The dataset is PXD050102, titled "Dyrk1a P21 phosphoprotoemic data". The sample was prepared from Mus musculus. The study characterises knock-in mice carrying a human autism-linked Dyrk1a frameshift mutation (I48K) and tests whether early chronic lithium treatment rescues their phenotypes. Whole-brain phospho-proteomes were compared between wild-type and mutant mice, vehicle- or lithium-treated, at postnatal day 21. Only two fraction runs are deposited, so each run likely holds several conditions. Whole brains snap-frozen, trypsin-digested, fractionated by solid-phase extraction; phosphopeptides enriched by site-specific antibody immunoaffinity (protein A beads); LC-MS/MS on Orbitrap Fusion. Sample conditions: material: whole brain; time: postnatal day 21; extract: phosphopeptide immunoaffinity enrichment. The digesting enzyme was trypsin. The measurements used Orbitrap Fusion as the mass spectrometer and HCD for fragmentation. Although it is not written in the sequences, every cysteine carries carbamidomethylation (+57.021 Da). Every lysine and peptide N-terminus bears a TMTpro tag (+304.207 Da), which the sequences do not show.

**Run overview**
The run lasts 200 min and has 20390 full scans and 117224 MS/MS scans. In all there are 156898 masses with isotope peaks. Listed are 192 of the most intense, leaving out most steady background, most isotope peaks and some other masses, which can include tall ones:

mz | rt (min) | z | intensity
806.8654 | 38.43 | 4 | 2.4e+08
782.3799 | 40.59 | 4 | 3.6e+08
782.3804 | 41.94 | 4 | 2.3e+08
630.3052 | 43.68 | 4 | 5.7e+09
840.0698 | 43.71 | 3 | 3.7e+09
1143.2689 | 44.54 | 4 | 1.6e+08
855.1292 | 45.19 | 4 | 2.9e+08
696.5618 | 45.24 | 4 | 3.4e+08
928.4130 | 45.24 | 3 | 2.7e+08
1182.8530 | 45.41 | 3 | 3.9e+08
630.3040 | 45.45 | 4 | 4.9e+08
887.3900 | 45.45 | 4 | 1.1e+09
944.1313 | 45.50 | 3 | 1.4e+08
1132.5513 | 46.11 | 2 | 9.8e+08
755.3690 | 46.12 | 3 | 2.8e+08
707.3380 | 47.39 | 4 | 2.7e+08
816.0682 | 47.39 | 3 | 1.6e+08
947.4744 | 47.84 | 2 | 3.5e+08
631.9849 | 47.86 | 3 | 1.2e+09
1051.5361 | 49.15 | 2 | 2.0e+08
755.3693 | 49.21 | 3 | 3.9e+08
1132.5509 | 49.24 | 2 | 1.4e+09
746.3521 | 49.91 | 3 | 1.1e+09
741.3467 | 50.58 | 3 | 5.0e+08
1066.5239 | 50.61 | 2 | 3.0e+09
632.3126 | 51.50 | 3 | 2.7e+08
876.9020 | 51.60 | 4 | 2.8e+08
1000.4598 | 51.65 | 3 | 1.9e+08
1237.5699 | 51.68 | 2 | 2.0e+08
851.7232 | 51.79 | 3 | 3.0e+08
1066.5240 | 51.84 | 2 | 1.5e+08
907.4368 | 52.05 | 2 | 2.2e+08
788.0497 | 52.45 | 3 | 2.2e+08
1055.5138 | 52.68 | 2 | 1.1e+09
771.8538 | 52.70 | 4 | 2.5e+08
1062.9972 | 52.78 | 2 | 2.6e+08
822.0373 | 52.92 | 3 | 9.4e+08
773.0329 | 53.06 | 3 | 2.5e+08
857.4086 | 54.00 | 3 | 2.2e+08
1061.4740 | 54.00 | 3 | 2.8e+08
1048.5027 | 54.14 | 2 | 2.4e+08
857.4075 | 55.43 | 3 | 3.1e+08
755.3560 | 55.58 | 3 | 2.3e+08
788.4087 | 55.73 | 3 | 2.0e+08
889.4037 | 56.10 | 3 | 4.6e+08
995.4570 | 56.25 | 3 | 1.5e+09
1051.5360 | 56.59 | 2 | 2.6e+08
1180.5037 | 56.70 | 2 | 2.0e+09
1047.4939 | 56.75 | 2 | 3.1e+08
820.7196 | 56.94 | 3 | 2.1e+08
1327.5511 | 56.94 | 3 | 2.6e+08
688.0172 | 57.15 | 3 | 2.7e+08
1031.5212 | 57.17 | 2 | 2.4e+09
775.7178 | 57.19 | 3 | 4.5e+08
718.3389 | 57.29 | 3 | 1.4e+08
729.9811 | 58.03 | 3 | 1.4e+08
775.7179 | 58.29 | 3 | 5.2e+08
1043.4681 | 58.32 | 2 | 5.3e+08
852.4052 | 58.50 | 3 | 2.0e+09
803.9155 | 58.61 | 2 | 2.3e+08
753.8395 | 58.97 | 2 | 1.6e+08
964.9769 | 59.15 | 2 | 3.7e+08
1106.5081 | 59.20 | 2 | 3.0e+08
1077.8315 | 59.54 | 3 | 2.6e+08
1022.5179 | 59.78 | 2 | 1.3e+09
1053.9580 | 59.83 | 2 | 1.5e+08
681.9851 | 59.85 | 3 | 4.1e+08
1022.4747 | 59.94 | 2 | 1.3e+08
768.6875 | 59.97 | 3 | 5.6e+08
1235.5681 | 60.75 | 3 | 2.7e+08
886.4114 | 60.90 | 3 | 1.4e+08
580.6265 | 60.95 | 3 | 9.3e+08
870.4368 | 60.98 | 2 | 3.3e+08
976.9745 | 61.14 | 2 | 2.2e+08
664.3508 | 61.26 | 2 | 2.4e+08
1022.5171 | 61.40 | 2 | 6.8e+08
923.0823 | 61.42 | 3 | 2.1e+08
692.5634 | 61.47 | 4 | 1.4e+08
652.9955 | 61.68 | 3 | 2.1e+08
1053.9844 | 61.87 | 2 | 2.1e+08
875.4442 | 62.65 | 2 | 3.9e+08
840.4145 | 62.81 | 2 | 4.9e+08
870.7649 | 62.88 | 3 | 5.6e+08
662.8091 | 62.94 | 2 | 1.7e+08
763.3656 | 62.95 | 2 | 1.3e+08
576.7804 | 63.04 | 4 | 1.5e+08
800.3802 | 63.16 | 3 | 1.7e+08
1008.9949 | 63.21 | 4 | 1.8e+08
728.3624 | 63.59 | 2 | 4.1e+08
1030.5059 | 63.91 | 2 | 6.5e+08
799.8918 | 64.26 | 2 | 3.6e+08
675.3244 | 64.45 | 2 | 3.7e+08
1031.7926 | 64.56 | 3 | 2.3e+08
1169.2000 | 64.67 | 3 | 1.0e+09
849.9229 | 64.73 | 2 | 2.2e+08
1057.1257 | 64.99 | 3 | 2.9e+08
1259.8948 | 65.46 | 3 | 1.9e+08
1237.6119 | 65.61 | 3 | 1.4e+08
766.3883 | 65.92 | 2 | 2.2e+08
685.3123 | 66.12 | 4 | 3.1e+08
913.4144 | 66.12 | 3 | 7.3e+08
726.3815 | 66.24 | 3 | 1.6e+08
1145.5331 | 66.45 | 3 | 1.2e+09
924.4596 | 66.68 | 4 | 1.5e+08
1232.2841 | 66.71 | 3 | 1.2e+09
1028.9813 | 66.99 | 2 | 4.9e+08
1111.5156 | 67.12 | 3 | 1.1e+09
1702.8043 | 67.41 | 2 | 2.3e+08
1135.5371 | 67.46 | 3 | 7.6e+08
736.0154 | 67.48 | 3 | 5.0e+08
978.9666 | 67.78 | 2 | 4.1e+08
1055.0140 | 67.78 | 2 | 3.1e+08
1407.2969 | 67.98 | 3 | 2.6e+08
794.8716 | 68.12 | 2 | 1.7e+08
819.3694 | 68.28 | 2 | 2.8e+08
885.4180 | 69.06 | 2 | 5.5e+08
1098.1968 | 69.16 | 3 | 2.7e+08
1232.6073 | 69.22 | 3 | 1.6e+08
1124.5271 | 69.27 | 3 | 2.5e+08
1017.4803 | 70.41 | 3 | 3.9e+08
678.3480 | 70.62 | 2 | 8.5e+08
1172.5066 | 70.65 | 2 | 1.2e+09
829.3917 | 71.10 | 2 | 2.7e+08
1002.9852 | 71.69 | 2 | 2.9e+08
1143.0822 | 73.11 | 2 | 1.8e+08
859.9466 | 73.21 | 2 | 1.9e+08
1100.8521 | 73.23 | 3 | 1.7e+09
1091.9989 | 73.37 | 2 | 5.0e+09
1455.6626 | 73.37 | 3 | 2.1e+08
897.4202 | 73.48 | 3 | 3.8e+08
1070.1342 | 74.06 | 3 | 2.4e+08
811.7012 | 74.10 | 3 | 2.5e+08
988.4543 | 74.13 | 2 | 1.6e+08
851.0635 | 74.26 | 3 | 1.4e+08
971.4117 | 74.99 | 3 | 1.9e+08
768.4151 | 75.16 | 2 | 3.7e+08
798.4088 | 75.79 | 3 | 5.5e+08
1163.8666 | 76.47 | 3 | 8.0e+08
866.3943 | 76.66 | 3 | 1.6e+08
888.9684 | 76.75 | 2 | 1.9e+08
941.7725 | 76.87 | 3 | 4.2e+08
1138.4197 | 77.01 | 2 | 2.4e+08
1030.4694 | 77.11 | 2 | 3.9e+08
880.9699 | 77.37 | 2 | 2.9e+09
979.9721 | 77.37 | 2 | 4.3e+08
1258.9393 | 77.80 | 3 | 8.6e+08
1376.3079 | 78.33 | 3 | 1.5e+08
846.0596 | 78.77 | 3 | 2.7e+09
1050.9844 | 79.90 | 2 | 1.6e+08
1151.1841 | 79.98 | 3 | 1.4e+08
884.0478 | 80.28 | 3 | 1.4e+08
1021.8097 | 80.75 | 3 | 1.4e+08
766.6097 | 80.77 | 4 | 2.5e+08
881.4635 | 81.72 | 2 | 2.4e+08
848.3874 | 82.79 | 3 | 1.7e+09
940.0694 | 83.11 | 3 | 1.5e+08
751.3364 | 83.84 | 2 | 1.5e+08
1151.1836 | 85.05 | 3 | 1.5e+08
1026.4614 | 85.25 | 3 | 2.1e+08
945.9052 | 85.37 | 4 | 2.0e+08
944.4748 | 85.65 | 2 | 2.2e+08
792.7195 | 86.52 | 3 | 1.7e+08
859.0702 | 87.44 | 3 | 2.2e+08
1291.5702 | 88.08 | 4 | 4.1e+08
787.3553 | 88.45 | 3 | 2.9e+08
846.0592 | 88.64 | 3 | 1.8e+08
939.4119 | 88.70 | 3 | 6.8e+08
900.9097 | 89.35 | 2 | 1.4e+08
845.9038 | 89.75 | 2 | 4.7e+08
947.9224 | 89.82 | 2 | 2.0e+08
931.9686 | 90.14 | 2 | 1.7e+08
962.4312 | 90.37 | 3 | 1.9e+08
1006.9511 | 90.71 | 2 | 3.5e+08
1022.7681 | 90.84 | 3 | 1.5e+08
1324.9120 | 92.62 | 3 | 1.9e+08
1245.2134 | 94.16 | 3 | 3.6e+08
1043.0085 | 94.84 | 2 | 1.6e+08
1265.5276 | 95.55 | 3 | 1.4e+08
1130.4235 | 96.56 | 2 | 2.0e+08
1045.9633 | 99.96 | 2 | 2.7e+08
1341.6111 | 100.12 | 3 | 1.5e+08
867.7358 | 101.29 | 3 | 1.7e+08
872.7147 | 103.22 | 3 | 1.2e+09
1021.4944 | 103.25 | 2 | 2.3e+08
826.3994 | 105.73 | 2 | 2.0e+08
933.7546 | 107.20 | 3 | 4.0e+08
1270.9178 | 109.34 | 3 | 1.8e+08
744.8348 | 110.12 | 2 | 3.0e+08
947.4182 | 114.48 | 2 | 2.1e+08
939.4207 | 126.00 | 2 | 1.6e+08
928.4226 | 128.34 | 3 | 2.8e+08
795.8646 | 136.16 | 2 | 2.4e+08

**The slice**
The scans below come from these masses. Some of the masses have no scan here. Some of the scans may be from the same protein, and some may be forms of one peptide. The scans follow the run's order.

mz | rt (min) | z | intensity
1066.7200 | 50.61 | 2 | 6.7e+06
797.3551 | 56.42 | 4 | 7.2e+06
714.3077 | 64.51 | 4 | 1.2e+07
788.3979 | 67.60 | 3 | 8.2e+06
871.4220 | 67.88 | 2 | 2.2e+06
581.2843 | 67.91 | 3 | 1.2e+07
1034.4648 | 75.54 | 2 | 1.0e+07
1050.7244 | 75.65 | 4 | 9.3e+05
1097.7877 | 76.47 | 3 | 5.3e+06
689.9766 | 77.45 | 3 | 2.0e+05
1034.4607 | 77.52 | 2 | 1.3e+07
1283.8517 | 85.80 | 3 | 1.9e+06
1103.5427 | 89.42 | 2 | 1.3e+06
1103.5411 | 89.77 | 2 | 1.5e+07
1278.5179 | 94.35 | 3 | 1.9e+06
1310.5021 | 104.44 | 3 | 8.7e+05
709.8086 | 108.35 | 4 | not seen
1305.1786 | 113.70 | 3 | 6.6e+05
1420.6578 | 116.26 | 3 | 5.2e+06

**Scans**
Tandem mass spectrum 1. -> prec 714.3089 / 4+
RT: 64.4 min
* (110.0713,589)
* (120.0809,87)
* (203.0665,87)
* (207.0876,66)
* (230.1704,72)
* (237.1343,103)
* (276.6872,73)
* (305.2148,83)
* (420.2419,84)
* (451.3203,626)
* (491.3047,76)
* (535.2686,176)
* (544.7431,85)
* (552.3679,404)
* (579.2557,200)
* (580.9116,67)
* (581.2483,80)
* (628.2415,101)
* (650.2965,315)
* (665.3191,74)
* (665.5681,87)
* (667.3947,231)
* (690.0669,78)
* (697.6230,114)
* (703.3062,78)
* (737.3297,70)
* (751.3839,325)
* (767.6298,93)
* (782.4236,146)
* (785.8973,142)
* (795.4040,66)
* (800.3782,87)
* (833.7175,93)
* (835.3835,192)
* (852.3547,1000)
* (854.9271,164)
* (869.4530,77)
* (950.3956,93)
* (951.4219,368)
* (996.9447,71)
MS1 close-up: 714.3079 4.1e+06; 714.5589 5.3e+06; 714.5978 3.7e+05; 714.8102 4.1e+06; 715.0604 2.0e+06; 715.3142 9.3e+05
Suggested sequence: DDDSDVHS[Phospho]PRYS[Phospho]FSDDTK
Est. probability: 0.80
Competing matches: DDDSDVHS[Phospho]PRY[Phospho]SFSDDTK, probability 0.10; DDDSDVHS[Phospho]PRYSFS[Phospho]DDTK, probability 0.05
Peak annotations (best match):
* (110.0713,589) Imm-H
* (120.0809,87) Imm-F
* (203.0665,87) internal-DS
* (207.0876,66) n/a
* (230.1704,72) n/a
* (237.1343,103) internal-VH
* (276.6872,73) y2^2
* (305.2148,83) cleaved tag
* (420.2419,84) b1
* (451.3203,626) y1
* (491.3047,76) n/a
* (535.2686,176) b2
* (544.7431,85) b7^2
* (552.3679,404) y2
* (579.2557,200) b8-98^2
* (580.9116,67) n/a
* (581.2483,80) n/a
* (628.2415,101) b8^2
* (650.2965,315) b3
* (665.3191,74) n/a
* (665.5681,87) n/a
* (667.3947,231) y3
* (690.0669,78) n/a
* (697.6230,114) n/a
* (703.3062,78) n/a
* (737.3297,70) b4
* (751.3839,325) y10-98^2
* (767.6298,93) n/a
* (782.4236,146) y4
* (785.8973,142) n/a
* (795.4040,66) n/a
* (800.3782,87) y10^2
* (833.7175,93) n/a
* (835.3835,192) n/a
* (852.3547,1000) b5
* (854.9271,164) n/a
* (869.4530,77) y5
* (950.3956,93) n/a
* (951.4219,368) b6
* (996.9447,71) n/a

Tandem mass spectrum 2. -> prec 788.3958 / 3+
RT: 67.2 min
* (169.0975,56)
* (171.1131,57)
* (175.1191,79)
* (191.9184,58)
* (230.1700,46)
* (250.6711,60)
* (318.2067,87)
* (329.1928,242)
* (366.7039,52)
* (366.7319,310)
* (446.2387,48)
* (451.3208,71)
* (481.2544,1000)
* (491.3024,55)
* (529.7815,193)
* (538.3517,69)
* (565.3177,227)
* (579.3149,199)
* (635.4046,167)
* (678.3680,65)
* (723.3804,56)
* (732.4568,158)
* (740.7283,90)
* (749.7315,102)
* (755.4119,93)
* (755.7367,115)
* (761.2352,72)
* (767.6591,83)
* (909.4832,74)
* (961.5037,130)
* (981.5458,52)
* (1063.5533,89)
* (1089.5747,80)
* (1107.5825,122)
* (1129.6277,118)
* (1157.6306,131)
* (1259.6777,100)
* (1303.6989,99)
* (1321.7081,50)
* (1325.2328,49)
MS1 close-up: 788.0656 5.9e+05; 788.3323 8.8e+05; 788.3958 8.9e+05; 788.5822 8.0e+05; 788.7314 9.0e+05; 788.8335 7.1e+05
Suggested sequence: RAGEQDPVPTPAELTS[Phospho]PGR at M+1
Est. probability: 0.80
Competing matches: RAGEQDPVPTPAELT[Phospho]SPGR at M+1, probability 0.10
Peak annotations (best match):
* (169.0975,56) internal-PA
* (171.1131,57) n/a
* (175.1191,79) y1
* (191.9184,58) n/a
* (230.1700,46) n/a
* (250.6711,60) n/a
* (318.2067,87) n/a
* (329.1928,242) y3
* (366.7039,52) n/a
* (366.7319,310) n/a
* (446.2387,48) n/a
* (451.3208,71) n/a
* (481.2544,1000) b6^2
* (491.3024,55) n/a
* (529.7815,193) b7^2
* (538.3517,69) n/a
* (565.3177,227) n/a
* (579.3149,199) b8^2
* (635.4046,167) n/a
* (678.3680,65) b10^2
* (723.3804,56) n/a
* (732.4568,158) n/a
* (740.7283,90) n/a
* (749.7315,102) n/a
* (755.4119,93) prec-98^3
* (755.7367,115) n/a
* (761.2352,72) n/a
* (767.6591,83) n/a
* (909.4832,74) y9-98
* (961.5037,130) b6
* (981.5458,52) n/a
* (1063.5533,89) n/a
* (1089.5747,80) n/a
* (1107.5825,122) y11-98
* (1129.6277,118) a8
* (1157.6306,131) b8
* (1259.6777,100) n/a
* (1303.6989,99) y13-98
* (1321.7081,50) n/a
* (1325.2328,49) n/a

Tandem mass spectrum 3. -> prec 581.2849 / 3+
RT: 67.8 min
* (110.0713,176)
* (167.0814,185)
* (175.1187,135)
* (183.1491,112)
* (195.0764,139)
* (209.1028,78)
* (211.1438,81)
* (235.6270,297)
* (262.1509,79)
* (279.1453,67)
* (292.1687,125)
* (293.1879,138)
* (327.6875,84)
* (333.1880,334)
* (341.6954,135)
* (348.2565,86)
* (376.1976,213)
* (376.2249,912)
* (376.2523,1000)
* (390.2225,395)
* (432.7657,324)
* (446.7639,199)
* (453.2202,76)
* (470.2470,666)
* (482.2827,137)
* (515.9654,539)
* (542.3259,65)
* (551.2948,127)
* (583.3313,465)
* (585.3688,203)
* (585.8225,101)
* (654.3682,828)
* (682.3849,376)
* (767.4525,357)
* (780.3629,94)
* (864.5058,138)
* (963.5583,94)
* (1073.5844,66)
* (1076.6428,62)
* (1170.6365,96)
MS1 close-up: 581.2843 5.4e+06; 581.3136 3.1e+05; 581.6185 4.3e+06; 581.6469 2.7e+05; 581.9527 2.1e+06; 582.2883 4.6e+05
Suggested sequence: APS[Phospho]AS[Phospho]PLAIHASR
Est. probability: 0.99
Peak annotations:
* (110.0713,176) Imm-H
* (167.0814,185) n/a
* (175.1187,135) y1
* (183.1491,112) internal-PL-28
* (195.0764,139) n/a
* (209.1028,78) internal-HA
* (211.1438,81) internal-PL
* (235.6270,297) y4^2
* (262.1509,79) y2
* (279.1453,67) n/a
* (292.1687,125) y5^2
* (293.1879,138) n/a
* (327.6875,84) y6^2
* (333.1880,334) y3
* (341.6954,135) n/a
* (348.2565,86) a1
* (376.1976,213) n/a
* (376.2249,912) n/a
* (376.2523,1000) b1
* (390.2225,395) n/a
* (432.7657,324) n/a
* (446.7639,199) n/a
* (453.2202,76) y4-17
* (470.2470,666) y4
* (482.2827,137) n/a
* (515.9654,539) n/a
* (542.3259,65) b3-98
* (551.2948,127) n/a
* (583.3313,465) y5
* (585.3688,203) n/a
* (585.8225,101) n/a
* (654.3682,828) y6
* (682.3849,376) n/a
* (767.4525,357) y7
* (780.3629,94) b5-98
* (864.5058,138) y8
* (963.5583,94) n/a
* (1073.5844,66) n/a
* (1076.6428,62) n/a
* (1170.6365,96) n/a

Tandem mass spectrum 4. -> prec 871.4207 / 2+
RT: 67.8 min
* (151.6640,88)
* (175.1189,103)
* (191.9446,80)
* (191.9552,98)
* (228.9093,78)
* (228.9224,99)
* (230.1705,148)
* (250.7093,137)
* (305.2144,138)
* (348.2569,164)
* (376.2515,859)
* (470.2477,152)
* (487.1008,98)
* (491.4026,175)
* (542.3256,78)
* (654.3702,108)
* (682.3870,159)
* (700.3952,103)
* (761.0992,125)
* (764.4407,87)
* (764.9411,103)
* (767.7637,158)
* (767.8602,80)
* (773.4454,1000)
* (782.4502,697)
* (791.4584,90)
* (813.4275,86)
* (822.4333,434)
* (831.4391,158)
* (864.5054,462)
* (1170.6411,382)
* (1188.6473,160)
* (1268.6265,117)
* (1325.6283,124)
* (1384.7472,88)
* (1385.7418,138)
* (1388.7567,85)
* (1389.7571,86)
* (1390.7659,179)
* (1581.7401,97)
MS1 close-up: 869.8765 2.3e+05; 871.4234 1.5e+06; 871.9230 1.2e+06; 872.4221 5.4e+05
Same neutral mass as scan 3, at another charge and at about the same time. The peaks in common include scan 3's b1, y1, y4, y6 and y8.
Suggested sequence: APS[Phospho]AS[Phospho]PLAIHASR
Est. probability: 0.99
Peak annotations:
* (151.6640,88) n/a
* (175.1189,103) y1
* (191.9446,80) n/a
* (191.9552,98) n/a
* (228.9093,78) n/a
* (228.9224,99) n/a
* (230.1705,148) n/a
* (250.7093,137) n/a
* (305.2144,138) cleaved tag
* (348.2569,164) a1
* (376.2515,859) b1
* (470.2477,152) y4
* (487.1008,98) n/a
* (491.4026,175) n/a
* (542.3256,78) b3-98
* (654.3702,108) y6
* (682.3870,159) n/a
* (700.3952,103) n/a
* (761.0992,125) n/a
* (764.4407,87) n/a
* (764.9411,103) n/a
* (767.7637,158) n/a
* (767.8602,80) n/a
* (773.4454,1000) n/a
* (782.4502,697) n/a
* (791.4584,90) n/a
* (813.4275,86) n/a
* (822.4333,434) prec-98^2
* (831.4391,158) n/a
* (864.5054,462) y8
* (1170.6411,382) n/a
* (1188.6473,160) n/a
* (1268.6265,117) y12-98
* (1325.6283,124) n/a
* (1384.7472,88) n/a
* (1385.7418,138) n/a
* (1388.7567,85) n/a
* (1389.7571,86) n/a
* (1390.7659,179) n/a
* (1581.7401,97) n/a

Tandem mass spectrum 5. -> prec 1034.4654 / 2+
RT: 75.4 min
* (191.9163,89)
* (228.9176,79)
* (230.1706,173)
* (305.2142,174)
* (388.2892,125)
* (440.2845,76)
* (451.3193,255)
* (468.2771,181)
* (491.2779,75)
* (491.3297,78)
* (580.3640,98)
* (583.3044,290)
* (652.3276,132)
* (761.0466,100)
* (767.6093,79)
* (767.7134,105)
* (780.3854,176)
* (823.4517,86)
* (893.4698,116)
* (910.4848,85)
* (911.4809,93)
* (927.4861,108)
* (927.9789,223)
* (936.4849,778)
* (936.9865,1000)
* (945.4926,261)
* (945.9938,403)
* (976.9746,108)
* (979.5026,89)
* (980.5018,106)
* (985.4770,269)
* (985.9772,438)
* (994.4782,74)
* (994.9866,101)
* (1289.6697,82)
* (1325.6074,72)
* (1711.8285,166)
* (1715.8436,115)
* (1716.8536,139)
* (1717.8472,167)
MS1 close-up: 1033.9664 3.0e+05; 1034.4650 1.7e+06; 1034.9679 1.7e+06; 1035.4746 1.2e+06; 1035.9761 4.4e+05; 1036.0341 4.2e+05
Suggested sequence: YDS[Phospho]QLS[Phospho]SNEEK
Est. probability: 0.60
Competing matches: YDS[Phospho]QLSS[Phospho]NEEK, probability 0.35
Peak annotations (best match):
* (191.9163,89) n/a
* (228.9176,79) n/a
* (230.1706,173) n/a
* (305.2142,174) cleaved tag
* (388.2892,125) n/a
* (440.2845,76) a1
* (451.3193,255) y1
* (468.2771,181) b1
* (491.2779,75) n/a
* (491.3297,78) n/a
* (580.3640,98) y2
* (583.3044,290) b2
* (652.3276,132) b3-98
* (761.0466,100) n/a
* (767.6093,79) n/a
* (767.7134,105) n/a
* (780.3854,176) b4-98
* (823.4517,86) y4
* (893.4698,116) b5-98
* (910.4848,85) y5
* (911.4809,93) y5 isotope
* (927.4861,108) n/a
* (927.9789,223) n/a
* (936.4849,778) n/a
* (936.9865,1000) n/a
* (945.4926,261) n/a
* (945.9938,403) n/a
* (976.9746,108) n/a
* (979.5026,89) y6-98
* (980.5018,106) y6-98 isotope
* (985.4770,269) prec-98^2
* (985.9772,438) prec-98^2 isotope
* (994.4782,74) n/a
* (994.9866,101) n/a
* (1289.6697,82) n/a
* (1325.6074,72) n/a
* (1711.8285,166) n/a
* (1715.8436,115) n/a
* (1716.8536,139) n/a
* (1717.8472,167) n/a

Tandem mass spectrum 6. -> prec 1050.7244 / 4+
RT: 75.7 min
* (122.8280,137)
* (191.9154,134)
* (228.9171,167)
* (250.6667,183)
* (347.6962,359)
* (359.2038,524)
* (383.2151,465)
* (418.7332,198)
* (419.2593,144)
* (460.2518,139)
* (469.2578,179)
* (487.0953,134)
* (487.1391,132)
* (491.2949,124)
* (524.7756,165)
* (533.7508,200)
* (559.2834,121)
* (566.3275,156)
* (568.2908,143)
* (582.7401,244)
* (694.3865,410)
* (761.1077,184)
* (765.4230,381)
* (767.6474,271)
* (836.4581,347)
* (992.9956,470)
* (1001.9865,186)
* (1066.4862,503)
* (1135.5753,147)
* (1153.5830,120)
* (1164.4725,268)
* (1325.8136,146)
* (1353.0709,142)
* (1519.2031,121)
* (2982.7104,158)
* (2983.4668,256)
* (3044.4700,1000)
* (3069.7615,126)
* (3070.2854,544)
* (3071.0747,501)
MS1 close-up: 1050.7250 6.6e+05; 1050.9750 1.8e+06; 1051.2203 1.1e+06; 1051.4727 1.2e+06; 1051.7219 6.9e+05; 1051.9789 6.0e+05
Suggested sequence: NFQAATESISNSENIHNGSLEQTEEPETSSHS[Phospho]PSR at M+1
Est. probability: 0.40
Competing matches: NFQAATESISNSENIHNGSLEQTEEPETSS[Phospho]HSPSR at M+1, probability 0.05; NFQAATESISNSENIHNGSLEQTEEPETS[Phospho]SHSPSR at M+1, probability 0.05
Peak annotations (best match):
* (122.8280,137) n/a
* (191.9154,134) n/a
* (228.9171,167) n/a
* (250.6667,183) n/a
* (347.6962,359) n/a
* (359.2038,524) y3
* (383.2151,465) n/a
* (418.7332,198) n/a
* (419.2593,144) b1
* (460.2518,139) n/a
* (469.2578,179) n/a
* (487.0953,134) n/a
* (487.1391,132) n/a
* (491.2949,124) n/a
* (524.7756,165) n/a
* (533.7508,200) y10-98^2
* (559.2834,121) n/a
* (566.3275,156) b2
* (568.2908,143) n/a
* (582.7401,244) y10^2
* (694.3865,410) b3
* (761.1077,184) n/a
* (765.4230,381) b4
* (767.6474,271) n/a
* (836.4581,347) b5
* (992.9956,470) n/a
* (1001.9865,186) n/a
* (1066.4862,503) y10-98
* (1135.5753,147) b8-18
* (1153.5830,120) b8
* (1164.4725,268) y10
* (1325.8136,146) n/a
* (1353.0709,142) n/a
* (1519.2031,121) n/a
* (2982.7104,158) n/a
* (2983.4668,256) n/a
* (3044.4700,1000) n/a
* (3069.7615,126) n/a
* (3070.2854,544) n/a
* (3071.0747,501) n/a

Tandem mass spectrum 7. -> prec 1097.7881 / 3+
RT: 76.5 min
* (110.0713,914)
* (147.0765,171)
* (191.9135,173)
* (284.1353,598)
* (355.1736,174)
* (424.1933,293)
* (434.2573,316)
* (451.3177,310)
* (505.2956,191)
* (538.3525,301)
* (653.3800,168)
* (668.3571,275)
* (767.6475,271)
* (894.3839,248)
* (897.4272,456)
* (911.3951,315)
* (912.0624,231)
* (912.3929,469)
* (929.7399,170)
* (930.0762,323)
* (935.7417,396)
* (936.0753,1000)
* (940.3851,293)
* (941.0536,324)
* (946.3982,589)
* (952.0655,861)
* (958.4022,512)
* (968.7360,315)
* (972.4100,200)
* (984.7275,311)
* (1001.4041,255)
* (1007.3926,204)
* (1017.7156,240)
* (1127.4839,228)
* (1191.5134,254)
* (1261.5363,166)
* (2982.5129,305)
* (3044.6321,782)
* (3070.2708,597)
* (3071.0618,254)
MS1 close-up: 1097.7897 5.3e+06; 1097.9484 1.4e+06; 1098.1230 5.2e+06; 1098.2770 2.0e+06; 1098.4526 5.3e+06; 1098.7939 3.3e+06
Suggested sequence: MSTSGCLNNRMVECS[Phospho]GHGRCYCNR at M+1
Est. probability: 0.20
Competing matches: EMDGMDSGGVY[Phospho]ASPTCSNMADHALSFR at M+1, probability 0.10; EMDGMDS[Phospho]GGVYASPTCSNMADHALSFR at M+1, probability 0.10; EMDGMDSGGVYAS[Phospho]PTCSNMADHALSFR at M+1, probability 0.05
Peak annotations (best match):
* (110.0713,914) Imm-H
* (147.0765,171) n/a
* (191.9135,173) n/a
* (284.1353,598) n/a
* (355.1736,174) n/a
* (424.1933,293) n/a
* (434.2573,316) n/a
* (451.3177,310) n/a
* (505.2956,191) n/a
* (538.3525,301) n/a
* (653.3800,168) n/a
* (668.3571,275) n/a
* (767.6475,271) n/a
* (894.3839,248) n/a
* (897.4272,456) n/a
* (911.3951,315) n/a
* (912.0624,231) n/a
* (912.3929,469) n/a
* (929.7399,170) n/a
* (930.0762,323) n/a
* (935.7417,396) n/a
* (936.0753,1000) n/a
* (940.3851,293) n/a
* (941.0536,324) n/a
* (946.3982,589) n/a
* (952.0655,861) n/a
* (958.4022,512) n/a
* (968.7360,315) n/a
* (972.4100,200) n/a
* (984.7275,311) n/a
* (1001.4041,255) n/a
* (1007.3926,204) n/a
* (1017.7156,240) n/a
* (1127.4839,228) n/a
* (1191.5134,254) n/a
* (1261.5363,166) n/a
* (2982.5129,305) n/a
* (3044.6321,782) n/a
* (3070.2708,597) n/a
* (3071.0618,254) n/a

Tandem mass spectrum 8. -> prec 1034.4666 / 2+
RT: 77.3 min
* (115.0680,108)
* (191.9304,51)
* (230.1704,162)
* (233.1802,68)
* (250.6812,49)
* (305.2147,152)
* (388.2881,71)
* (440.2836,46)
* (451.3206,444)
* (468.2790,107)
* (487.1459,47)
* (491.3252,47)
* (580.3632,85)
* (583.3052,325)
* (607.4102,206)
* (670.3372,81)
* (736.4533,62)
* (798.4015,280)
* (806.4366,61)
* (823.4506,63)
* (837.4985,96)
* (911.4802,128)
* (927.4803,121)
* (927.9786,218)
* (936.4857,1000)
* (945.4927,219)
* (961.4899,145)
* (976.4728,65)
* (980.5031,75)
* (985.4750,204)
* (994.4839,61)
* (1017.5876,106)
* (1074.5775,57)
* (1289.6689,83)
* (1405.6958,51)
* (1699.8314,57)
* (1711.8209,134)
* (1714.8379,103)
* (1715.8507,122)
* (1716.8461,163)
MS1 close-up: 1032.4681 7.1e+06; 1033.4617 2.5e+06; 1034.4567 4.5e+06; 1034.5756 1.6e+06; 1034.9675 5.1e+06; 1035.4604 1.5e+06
Suggested sequence: YDSQLS[Phospho]S[Phospho]NEEK
Est. probability: 0.99
Peak annotations:
* (115.0680,108) n/a
* (191.9304,51) n/a
* (230.1704,162) n/a
* (233.1802,68) n/a
* (250.6812,49) n/a
* (305.2147,152) cleaved tag
* (388.2881,71) n/a
* (440.2836,46) a1
* (451.3206,444) y1
* (468.2790,107) b1
* (487.1459,47) n/a
* (491.3252,47) n/a
* (580.3632,85) y2
* (583.3052,325) b2
* (607.4102,206) n/a
* (670.3372,81) b3
* (736.4533,62) n/a
* (798.4015,280) b4
* (806.4366,61) n/a
* (823.4506,63) y4
* (837.4985,96) n/a
* (911.4802,128) b5
* (927.4803,121) n/a
* (927.9786,218) n/a
* (936.4857,1000) n/a
* (945.4927,219) n/a
* (961.4899,145) n/a
* (976.4728,65) n/a
* (980.5031,75) b6-98
* (985.4750,204) prec-98^2
* (994.4839,61) n/a
* (1017.5876,106) n/a
* (1074.5775,57) n/a
* (1289.6689,83) n/a
* (1405.6958,51) n/a
* (1699.8314,57) n/a
* (1711.8209,134) n/a
* (1714.8379,103) n/a
* (1715.8507,122) n/a
* (1716.8461,163) n/a

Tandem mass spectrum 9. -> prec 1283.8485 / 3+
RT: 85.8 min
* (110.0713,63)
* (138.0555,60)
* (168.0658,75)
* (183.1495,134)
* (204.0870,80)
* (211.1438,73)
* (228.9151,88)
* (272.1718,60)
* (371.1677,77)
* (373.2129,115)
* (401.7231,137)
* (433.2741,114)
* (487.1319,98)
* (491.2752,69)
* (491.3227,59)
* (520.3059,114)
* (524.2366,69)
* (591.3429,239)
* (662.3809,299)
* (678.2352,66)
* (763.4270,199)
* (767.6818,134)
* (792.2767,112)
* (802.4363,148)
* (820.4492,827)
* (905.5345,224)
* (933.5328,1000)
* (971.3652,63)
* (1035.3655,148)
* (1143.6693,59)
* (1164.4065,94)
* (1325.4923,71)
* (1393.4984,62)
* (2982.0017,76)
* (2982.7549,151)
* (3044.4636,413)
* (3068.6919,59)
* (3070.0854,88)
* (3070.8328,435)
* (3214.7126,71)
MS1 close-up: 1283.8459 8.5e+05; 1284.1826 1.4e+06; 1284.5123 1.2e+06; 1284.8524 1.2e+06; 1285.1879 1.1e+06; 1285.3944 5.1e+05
Suggested sequence: GASAATGIPLES[Phospho]DEDSNDNDNDLENENCM[Oxidation]HTN
Est. probability: 0.50
Competing matches: GASAATGIPLESDEDS[Phospho]NDNDNDLENENCM[Oxidation]HTN, probability 0.35
Peak annotations (best match):
* (110.0713,63) Imm-H
* (138.0555,60) n/a
* (168.0658,75) n/a
* (183.1495,134) internal-IP-28
* (204.0870,80) n/a
* (211.1438,73) internal-IP
* (228.9151,88) n/a
* (272.1718,60) n/a
* (371.1677,77) y3
* (373.2129,115) n/a
* (401.7231,137) n/a
* (433.2741,114) b2
* (487.1319,98) n/a
* (491.2752,69) n/a
* (491.3227,59) n/a
* (520.3059,114) b3
* (524.2366,69) n/a
* (591.3429,239) b4
* (662.3809,299) b5
* (678.2352,66) y5
* (763.4270,199) b6
* (767.6818,134) n/a
* (792.2767,112) y6
* (802.4363,148) b7-18
* (820.4492,827) b7
* (905.5345,224) a8
* (933.5328,1000) b8
* (971.3652,63) y8-64
* (1035.3655,148) y8
* (1143.6693,59) b10
* (1164.4065,94) y9
* (1325.4923,71) n/a
* (1393.4984,62) n/a
* (2982.0017,76) n/a
* (2982.7549,151) n/a
* (3044.4636,413) n/a
* (3068.6919,59) n/a
* (3070.0854,88) y26-17
* (3070.8328,435) n/a
* (3214.7126,71) n/a

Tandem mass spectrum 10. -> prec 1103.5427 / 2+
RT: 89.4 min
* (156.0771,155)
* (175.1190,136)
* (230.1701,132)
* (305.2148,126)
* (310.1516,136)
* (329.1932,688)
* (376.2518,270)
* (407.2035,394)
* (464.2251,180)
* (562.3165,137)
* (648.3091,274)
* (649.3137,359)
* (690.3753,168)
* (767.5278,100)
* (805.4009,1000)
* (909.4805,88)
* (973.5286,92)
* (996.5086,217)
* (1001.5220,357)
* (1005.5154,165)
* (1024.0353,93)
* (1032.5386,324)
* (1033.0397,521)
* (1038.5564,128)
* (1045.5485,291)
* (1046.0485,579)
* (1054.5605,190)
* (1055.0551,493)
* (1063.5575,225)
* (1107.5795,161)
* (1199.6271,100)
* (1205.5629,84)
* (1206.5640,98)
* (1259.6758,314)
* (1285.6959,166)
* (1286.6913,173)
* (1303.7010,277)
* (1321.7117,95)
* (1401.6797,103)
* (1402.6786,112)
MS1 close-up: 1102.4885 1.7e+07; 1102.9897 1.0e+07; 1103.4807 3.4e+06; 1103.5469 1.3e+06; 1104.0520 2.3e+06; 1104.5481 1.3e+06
Suggested sequence: AGEQDPVPTPAELTS[Phospho]PGR
Est. probability: 0.85
Peak annotations:
* (156.0771,155) n/a
* (175.1190,136) y1
* (230.1701,132) n/a
* (305.2148,126) cleaved tag
* (310.1516,136) n/a
* (329.1932,688) y3
* (376.2518,270) b1
* (407.2035,394) n/a
* (464.2251,180) n/a
* (562.3165,137) b3
* (648.3091,274) n/a
* (649.3137,359) n/a
* (690.3753,168) b4
* (767.5278,100) n/a
* (805.4009,1000) b5
* (909.4805,88) y9-98
* (973.5286,92) a7
* (996.5086,217) n/a
* (1001.5220,357) b7
* (1005.5154,165) n/a
* (1024.0353,93) n/a
* (1032.5386,324) n/a
* (1033.0397,521) n/a
* (1038.5564,128) n/a
* (1045.5485,291) n/a
* (1046.0485,579) n/a
* (1054.5605,190) prec-98^2
* (1055.0551,493) n/a
* (1063.5575,225) n/a
* (1107.5795,161) y11-98
* (1199.6271,100) b9
* (1205.5629,84) y11
* (1206.5640,98) y11 isotope
* (1259.6758,314) n/a
* (1285.6959,166) n/a
* (1286.6913,173) n/a
* (1303.7010,277) y13-98
* (1321.7117,95) n/a
* (1401.6797,103) y13
* (1402.6786,112) y13 isotope

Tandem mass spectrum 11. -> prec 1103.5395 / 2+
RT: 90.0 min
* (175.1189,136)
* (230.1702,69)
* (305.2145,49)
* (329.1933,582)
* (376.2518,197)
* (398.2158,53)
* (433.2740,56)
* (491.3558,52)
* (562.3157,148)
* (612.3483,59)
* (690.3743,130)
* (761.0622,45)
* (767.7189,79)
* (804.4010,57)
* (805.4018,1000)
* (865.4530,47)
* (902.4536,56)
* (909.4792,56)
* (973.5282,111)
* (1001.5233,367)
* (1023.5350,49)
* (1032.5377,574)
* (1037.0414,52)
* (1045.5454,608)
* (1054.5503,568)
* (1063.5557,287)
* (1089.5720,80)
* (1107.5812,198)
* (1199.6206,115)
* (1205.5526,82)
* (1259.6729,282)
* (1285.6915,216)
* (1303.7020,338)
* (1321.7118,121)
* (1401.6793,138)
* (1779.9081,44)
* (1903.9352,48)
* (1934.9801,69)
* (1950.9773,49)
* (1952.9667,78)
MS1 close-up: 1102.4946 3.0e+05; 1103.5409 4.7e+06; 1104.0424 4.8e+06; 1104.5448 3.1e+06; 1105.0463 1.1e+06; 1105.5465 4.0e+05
Same precursor as scan 10. Recurring here: scan 10's b4, b5, b7, b9, y1, y3, y11 and y13.
Suggested sequence: AGEQDPVPTPAELTS[Phospho]PGR
Est. probability: 0.98
Peak annotations:
* (175.1189,136) y1
* (230.1702,69) n/a
* (305.2145,49) cleaved tag
* (329.1933,582) y3
* (376.2518,197) b1
* (398.2158,53) y4-98
* (433.2740,56) b2
* (491.3558,52) n/a
* (562.3157,148) b3
* (612.3483,59) y6-98
* (690.3743,130) b4
* (761.0622,45) n/a
* (767.7189,79) n/a
* (804.4010,57) n/a
* (805.4018,1000) b5
* (865.4530,47) n/a
* (902.4536,56) b6
* (909.4792,56) y9-98
* (973.5282,111) a7
* (1001.5233,367) b7
* (1023.5350,49) n/a
* (1032.5377,574) n/a
* (1037.0414,52) n/a
* (1045.5454,608) n/a
* (1054.5503,568) prec-98^2
* (1063.5557,287) n/a
* (1089.5720,80) n/a
* (1107.5812,198) y11-98
* (1199.6206,115) b9
* (1205.5526,82) y11
* (1259.6729,282) n/a
* (1285.6915,216) n/a
* (1303.7020,338) y13-98
* (1321.7118,121) n/a
* (1401.6793,138) y13
* (1779.9081,44) b15-98
* (1903.9352,48) n/a
* (1934.9801,69) n/a
* (1950.9773,49) n/a
* (1952.9667,78) n/a

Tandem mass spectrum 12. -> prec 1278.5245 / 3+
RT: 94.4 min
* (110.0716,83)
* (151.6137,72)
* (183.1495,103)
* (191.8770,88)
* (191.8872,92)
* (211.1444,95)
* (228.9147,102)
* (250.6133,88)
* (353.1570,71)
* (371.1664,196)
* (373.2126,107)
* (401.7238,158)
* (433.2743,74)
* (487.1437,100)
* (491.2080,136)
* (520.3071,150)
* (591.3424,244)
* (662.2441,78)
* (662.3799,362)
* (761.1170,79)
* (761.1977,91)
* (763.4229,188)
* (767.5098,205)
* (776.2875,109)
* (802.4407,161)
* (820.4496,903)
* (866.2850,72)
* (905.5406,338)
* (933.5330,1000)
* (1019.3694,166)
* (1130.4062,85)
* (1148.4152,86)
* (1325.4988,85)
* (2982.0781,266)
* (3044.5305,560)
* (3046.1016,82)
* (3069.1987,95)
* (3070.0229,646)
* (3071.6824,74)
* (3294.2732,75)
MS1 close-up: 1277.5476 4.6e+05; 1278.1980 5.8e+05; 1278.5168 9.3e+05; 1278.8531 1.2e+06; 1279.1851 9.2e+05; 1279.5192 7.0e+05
Suggested sequence: GASAATGIPLES[Phospho]DEDSNDNDNDLENENCMHTN
Est. probability: 0.50
Competing matches: GASAATGIPLESDEDS[Phospho]NDNDNDLENENCMHTN, probability 0.40
Peak annotations (best match):
* (110.0716,83) Imm-H
* (151.6137,72) n/a
* (183.1495,103) internal-IP-28
* (191.8770,88) n/a
* (191.8872,92) n/a
* (211.1444,95) internal-IP
* (228.9147,102) n/a
* (250.6133,88) n/a
* (353.1570,71) y3-18
* (371.1664,196) y3
* (373.2126,107) n/a
* (401.7238,158) n/a
* (433.2743,74) b2
* (487.1437,100) n/a
* (491.2080,136) n/a
* (520.3071,150) b3
* (591.3424,244) b4
* (662.2441,78) y5
* (662.3799,362) b5
* (761.1170,79) n/a
* (761.1977,91) n/a
* (763.4229,188) b6
* (767.5098,205) n/a
* (776.2875,109) y6
* (802.4407,161) b7-18
* (820.4496,903) b7
* (866.2850,72) n/a
* (905.5406,338) a8
* (933.5330,1000) b8
* (1019.3694,166) y8
* (1130.4062,85) y9-18
* (1148.4152,86) y9
* (1325.4988,85) n/a
* (2982.0781,266) n/a
* (3044.5305,560) n/a
* (3046.1016,82) n/a
* (3069.1987,95) n/a
* (3070.0229,646) n/a
* (3071.6824,74) n/a
* (3294.2732,75) n/a

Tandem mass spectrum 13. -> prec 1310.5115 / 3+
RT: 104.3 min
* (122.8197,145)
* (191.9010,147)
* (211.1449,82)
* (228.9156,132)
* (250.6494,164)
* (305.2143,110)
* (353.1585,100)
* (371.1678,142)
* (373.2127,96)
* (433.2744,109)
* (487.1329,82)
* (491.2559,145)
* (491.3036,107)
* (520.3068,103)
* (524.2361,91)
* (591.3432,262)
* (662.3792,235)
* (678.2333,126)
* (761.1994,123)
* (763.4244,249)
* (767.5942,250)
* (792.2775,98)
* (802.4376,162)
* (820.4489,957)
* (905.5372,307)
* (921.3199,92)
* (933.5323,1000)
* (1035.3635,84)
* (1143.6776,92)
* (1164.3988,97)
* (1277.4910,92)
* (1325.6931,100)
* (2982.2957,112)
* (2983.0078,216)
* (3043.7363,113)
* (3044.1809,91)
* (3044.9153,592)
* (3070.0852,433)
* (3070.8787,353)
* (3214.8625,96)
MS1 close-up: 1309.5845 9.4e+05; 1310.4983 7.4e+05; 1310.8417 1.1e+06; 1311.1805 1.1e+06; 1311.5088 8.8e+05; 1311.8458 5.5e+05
Suggested sequence: GASAATGIPLES[Phospho]DEDS[Phospho]NDNDNDLENENCM[Oxidation]HTN
Est. probability: 0.90
Peak annotations:
* (122.8197,145) n/a
* (191.9010,147) n/a
* (211.1449,82) internal-IP
* (228.9156,132) n/a
* (250.6494,164) n/a
* (305.2143,110) cleaved tag
* (353.1585,100) y3-18
* (371.1678,142) y3
* (373.2127,96) n/a
* (433.2744,109) b2
* (487.1329,82) n/a
* (491.2559,145) n/a
* (491.3036,107) n/a
* (520.3068,103) b3
* (524.2361,91) n/a
* (591.3432,262) b4
* (662.3792,235) b5
* (678.2333,126) y5
* (761.1994,123) n/a
* (763.4244,249) b6
* (767.5942,250) n/a
* (792.2775,98) y6
* (802.4376,162) b7-18
* (820.4489,957) b7
* (905.5372,307) a8
* (921.3199,92) y7
* (933.5323,1000) b8
* (1035.3635,84) y8
* (1143.6776,92) b10
* (1164.3988,97) y9
* (1277.4910,92) y10
* (1325.6931,100) n/a
* (2982.2957,112) n/a
* (2983.0078,216) n/a
* (3043.7363,113) n/a
* (3044.1809,91) n/a
* (3044.9153,592) n/a
* (3070.0852,433) n/a
* (3070.8787,353) n/a
* (3214.8625,96) n/a

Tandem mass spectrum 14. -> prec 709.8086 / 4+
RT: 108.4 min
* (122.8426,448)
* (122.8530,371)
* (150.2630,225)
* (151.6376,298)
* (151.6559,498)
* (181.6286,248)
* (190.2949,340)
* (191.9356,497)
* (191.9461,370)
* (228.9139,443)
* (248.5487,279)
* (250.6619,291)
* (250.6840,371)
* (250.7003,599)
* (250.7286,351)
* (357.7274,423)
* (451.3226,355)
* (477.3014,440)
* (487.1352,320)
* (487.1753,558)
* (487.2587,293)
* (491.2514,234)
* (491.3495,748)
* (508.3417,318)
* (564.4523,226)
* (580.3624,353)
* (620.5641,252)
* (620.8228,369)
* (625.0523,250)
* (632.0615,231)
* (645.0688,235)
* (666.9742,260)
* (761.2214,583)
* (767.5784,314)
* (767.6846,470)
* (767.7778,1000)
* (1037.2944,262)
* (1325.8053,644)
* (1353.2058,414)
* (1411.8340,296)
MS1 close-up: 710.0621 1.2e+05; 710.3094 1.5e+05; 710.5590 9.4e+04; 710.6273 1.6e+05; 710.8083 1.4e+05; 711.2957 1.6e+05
Suggested sequence: no confident match

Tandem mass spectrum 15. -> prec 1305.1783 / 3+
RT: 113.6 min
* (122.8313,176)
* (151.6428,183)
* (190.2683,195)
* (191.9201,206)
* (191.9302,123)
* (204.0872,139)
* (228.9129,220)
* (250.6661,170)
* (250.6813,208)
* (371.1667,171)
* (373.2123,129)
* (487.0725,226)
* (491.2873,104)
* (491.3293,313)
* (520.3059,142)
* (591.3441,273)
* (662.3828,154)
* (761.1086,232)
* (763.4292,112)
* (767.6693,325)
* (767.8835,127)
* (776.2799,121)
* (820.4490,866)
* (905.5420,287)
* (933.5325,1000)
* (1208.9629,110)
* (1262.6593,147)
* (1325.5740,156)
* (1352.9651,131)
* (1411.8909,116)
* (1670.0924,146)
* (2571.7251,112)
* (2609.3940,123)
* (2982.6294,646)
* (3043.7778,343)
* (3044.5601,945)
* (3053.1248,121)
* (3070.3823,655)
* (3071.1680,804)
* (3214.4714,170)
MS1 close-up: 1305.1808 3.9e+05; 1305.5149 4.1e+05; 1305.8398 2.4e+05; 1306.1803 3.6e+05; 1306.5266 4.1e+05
Against scan 13, this peptide measures about 16.00 Da lighter. Recurring here: that scan's b3, b4, b5, b6, b7, b8 and y3. Shifted by that mass: that scan's y6 to 776.2799.
Suggested sequence: GASAATGIPLES[Phospho]DEDS[Phospho]NDNDNDLENENCMHTN
Est. probability: 0.90
Peak annotations:
* (122.8313,176) n/a
* (151.6428,183) n/a
* (190.2683,195) n/a
* (191.9201,206) n/a
* (191.9302,123) n/a
* (204.0872,139) n/a
* (228.9129,220) n/a
* (250.6661,170) n/a
* (250.6813,208) n/a
* (371.1667,171) y3
* (373.2123,129) n/a
* (487.0725,226) n/a
* (491.2873,104) n/a
* (491.3293,313) n/a
* (520.3059,142) b3
* (591.3441,273) b4
* (662.3828,154) b5
* (761.1086,232) n/a
* (763.4292,112) b6
* (767.6693,325) n/a
* (767.8835,127) n/a
* (776.2799,121) y6
* (820.4490,866) b7
* (905.5420,287) a8
* (933.5325,1000) b8
* (1208.9629,110) n/a
* (1262.6593,147) n/a
* (1325.5740,156) n/a
* (1352.9651,131) n/a
* (1411.8909,116) n/a
* (1670.0924,146) n/a
* (2571.7251,112) n/a
* (2609.3940,123) n/a
* (2982.6294,646) n/a
* (3043.7778,343) n/a
* (3044.5601,945) n/a
* (3053.1248,121) y26-98
* (3070.3823,655) n/a
* (3071.1680,804) n/a
* (3214.4714,170) n/a

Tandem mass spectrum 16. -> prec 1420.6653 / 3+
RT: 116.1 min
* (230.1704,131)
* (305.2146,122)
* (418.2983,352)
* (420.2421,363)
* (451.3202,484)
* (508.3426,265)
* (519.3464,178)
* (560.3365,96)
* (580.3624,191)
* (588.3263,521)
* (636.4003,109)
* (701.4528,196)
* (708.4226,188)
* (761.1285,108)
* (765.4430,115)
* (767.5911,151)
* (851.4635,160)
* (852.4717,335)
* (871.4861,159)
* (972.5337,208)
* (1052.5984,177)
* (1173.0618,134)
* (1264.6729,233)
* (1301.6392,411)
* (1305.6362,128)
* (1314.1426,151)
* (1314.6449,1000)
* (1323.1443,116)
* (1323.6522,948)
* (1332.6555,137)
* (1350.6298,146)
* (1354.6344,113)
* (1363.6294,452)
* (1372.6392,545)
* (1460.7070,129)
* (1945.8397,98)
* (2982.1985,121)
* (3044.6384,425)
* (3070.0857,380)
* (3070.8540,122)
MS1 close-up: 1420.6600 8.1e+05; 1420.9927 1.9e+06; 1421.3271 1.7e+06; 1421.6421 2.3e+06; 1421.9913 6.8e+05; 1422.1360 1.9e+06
Suggested sequence: DPAPPS[Phospho]PTSTSPAVQPGEEAQGDDLS[Phospho]PDSLSEQGK
Est. probability: 0.55
Competing matches: DPAPPSPTSTS[Phospho]PAVQPGEEAQGDDLS[Phospho]PDSLSEQGK, probability 0.10; DPAPPS[Phospho]PTSTS[Phospho]PAVQPGEEAQGDDLSPDSLSEQGK, probability 0.10
Peak annotations (best match):
* (230.1704,131) n/a
* (305.2146,122) cleaved tag
* (418.2983,352) n/a
* (420.2421,363) b1
* (451.3202,484) y1
* (508.3426,265) y2
* (519.3464,178) n/a
* (560.3365,96) a3
* (580.3624,191) n/a
* (588.3263,521) b3
* (636.4003,109) y3
* (701.4528,196) n/a
* (708.4226,188) n/a
* (761.1285,108) n/a
* (765.4430,115) y4
* (767.5911,151) n/a
* (851.4635,160) b6-98
* (852.4717,335) y5
* (871.4861,159) n/a
* (972.5337,208) n/a
* (1052.5984,177) y7
* (1173.0618,134) y20-98^2
* (1264.6729,233) y9
* (1301.6392,411) n/a
* (1305.6362,128) n/a
* (1314.1426,151) n/a
* (1314.6449,1000) n/a
* (1323.1443,116) n/a
* (1323.6522,948) n/a
* (1332.6555,137) n/a
* (1350.6298,146) n/a
* (1354.6344,113) n/a
* (1363.6294,452) n/a
* (1372.6392,545) n/a
* (1460.7070,129) n/a
* (1945.8397,98) n/a
* (2982.1985,121) n/a
* (3044.6384,425) n/a
* (3070.0857,380) n/a
* (3070.8540,122) n/a

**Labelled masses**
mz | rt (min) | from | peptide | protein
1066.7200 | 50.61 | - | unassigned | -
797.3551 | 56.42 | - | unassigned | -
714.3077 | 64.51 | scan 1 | DDDSDVHS[Phospho]PRYS[Phospho]FSDDTK (site uncertain) | Sorbs1
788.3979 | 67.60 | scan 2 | RAGEQDPVPTPAELTS[Phospho]PGR at M+1 (site uncertain) | Sorbs1
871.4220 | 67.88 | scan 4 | APS[Phospho]AS[Phospho]PLAIHASR | Micall1
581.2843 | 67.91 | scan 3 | APS[Phospho]AS[Phospho]PLAIHASR | Micall1
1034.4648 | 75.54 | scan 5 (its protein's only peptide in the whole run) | YDS[Phospho]QLS[Phospho]SNEEK (site uncertain) | Slc39a6 (rests on one peptide)
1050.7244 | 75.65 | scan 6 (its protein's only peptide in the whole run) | NFQAATESISNSENIHNGSLEQTEEPETSSHS[Phospho]PSR at M+1 (only a guess) | Fam193a, if the peptide is right (rests on one peptide)
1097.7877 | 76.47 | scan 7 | MSTSGCLNNRMVECS[Phospho]GHGRCYCNR at M+1 (only a guess) | -
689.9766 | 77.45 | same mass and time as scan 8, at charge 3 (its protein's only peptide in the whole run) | YDSQLS[Phospho]S[Phospho]NEEK | Slc39a6 (rests on one peptide)
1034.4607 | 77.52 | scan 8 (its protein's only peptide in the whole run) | YDSQLS[Phospho]S[Phospho]NEEK | Slc39a6 (rests on one peptide)
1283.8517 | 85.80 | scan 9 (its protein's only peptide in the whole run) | GASAATGIPLES[Phospho]DEDSNDNDNDLENENCM[Oxidation]HTN (site uncertain) | Usp15 (rests on one peptide)
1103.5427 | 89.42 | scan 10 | AGEQDPVPTPAELTS[Phospho]PGR | Sorbs1
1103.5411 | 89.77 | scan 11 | AGEQDPVPTPAELTS[Phospho]PGR | Sorbs1
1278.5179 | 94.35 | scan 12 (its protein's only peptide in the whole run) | GASAATGIPLES[Phospho]DEDSNDNDNDLENENCMHTN (site uncertain) | Usp15 (rests on one peptide)
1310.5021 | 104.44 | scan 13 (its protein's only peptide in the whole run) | GASAATGIPLES[Phospho]DEDS[Phospho]NDNDNDLENENCM[Oxidation]HTN | Usp15 (rests on one peptide)
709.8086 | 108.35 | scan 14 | unassigned | -
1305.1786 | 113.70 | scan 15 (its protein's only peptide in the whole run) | GASAATGIPLES[Phospho]DEDS[Phospho]NDNDNDLENENCMHTN | Usp15 (rests on one peptide)
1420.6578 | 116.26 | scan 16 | DPAPPS[Phospho]PTSTSPAVQPGEEAQGDDLS[Phospho]PDSLSEQGK (uncertain) | Micall1, if the peptide is right

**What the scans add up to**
- Scans 1, 2, 10 and 11: 3 peptides of Sorbin and SH3 domain-containing protein 1 (Sorbs1, Q62417). These scans cover residues 170-188 and 243-260 of its 1290 residues.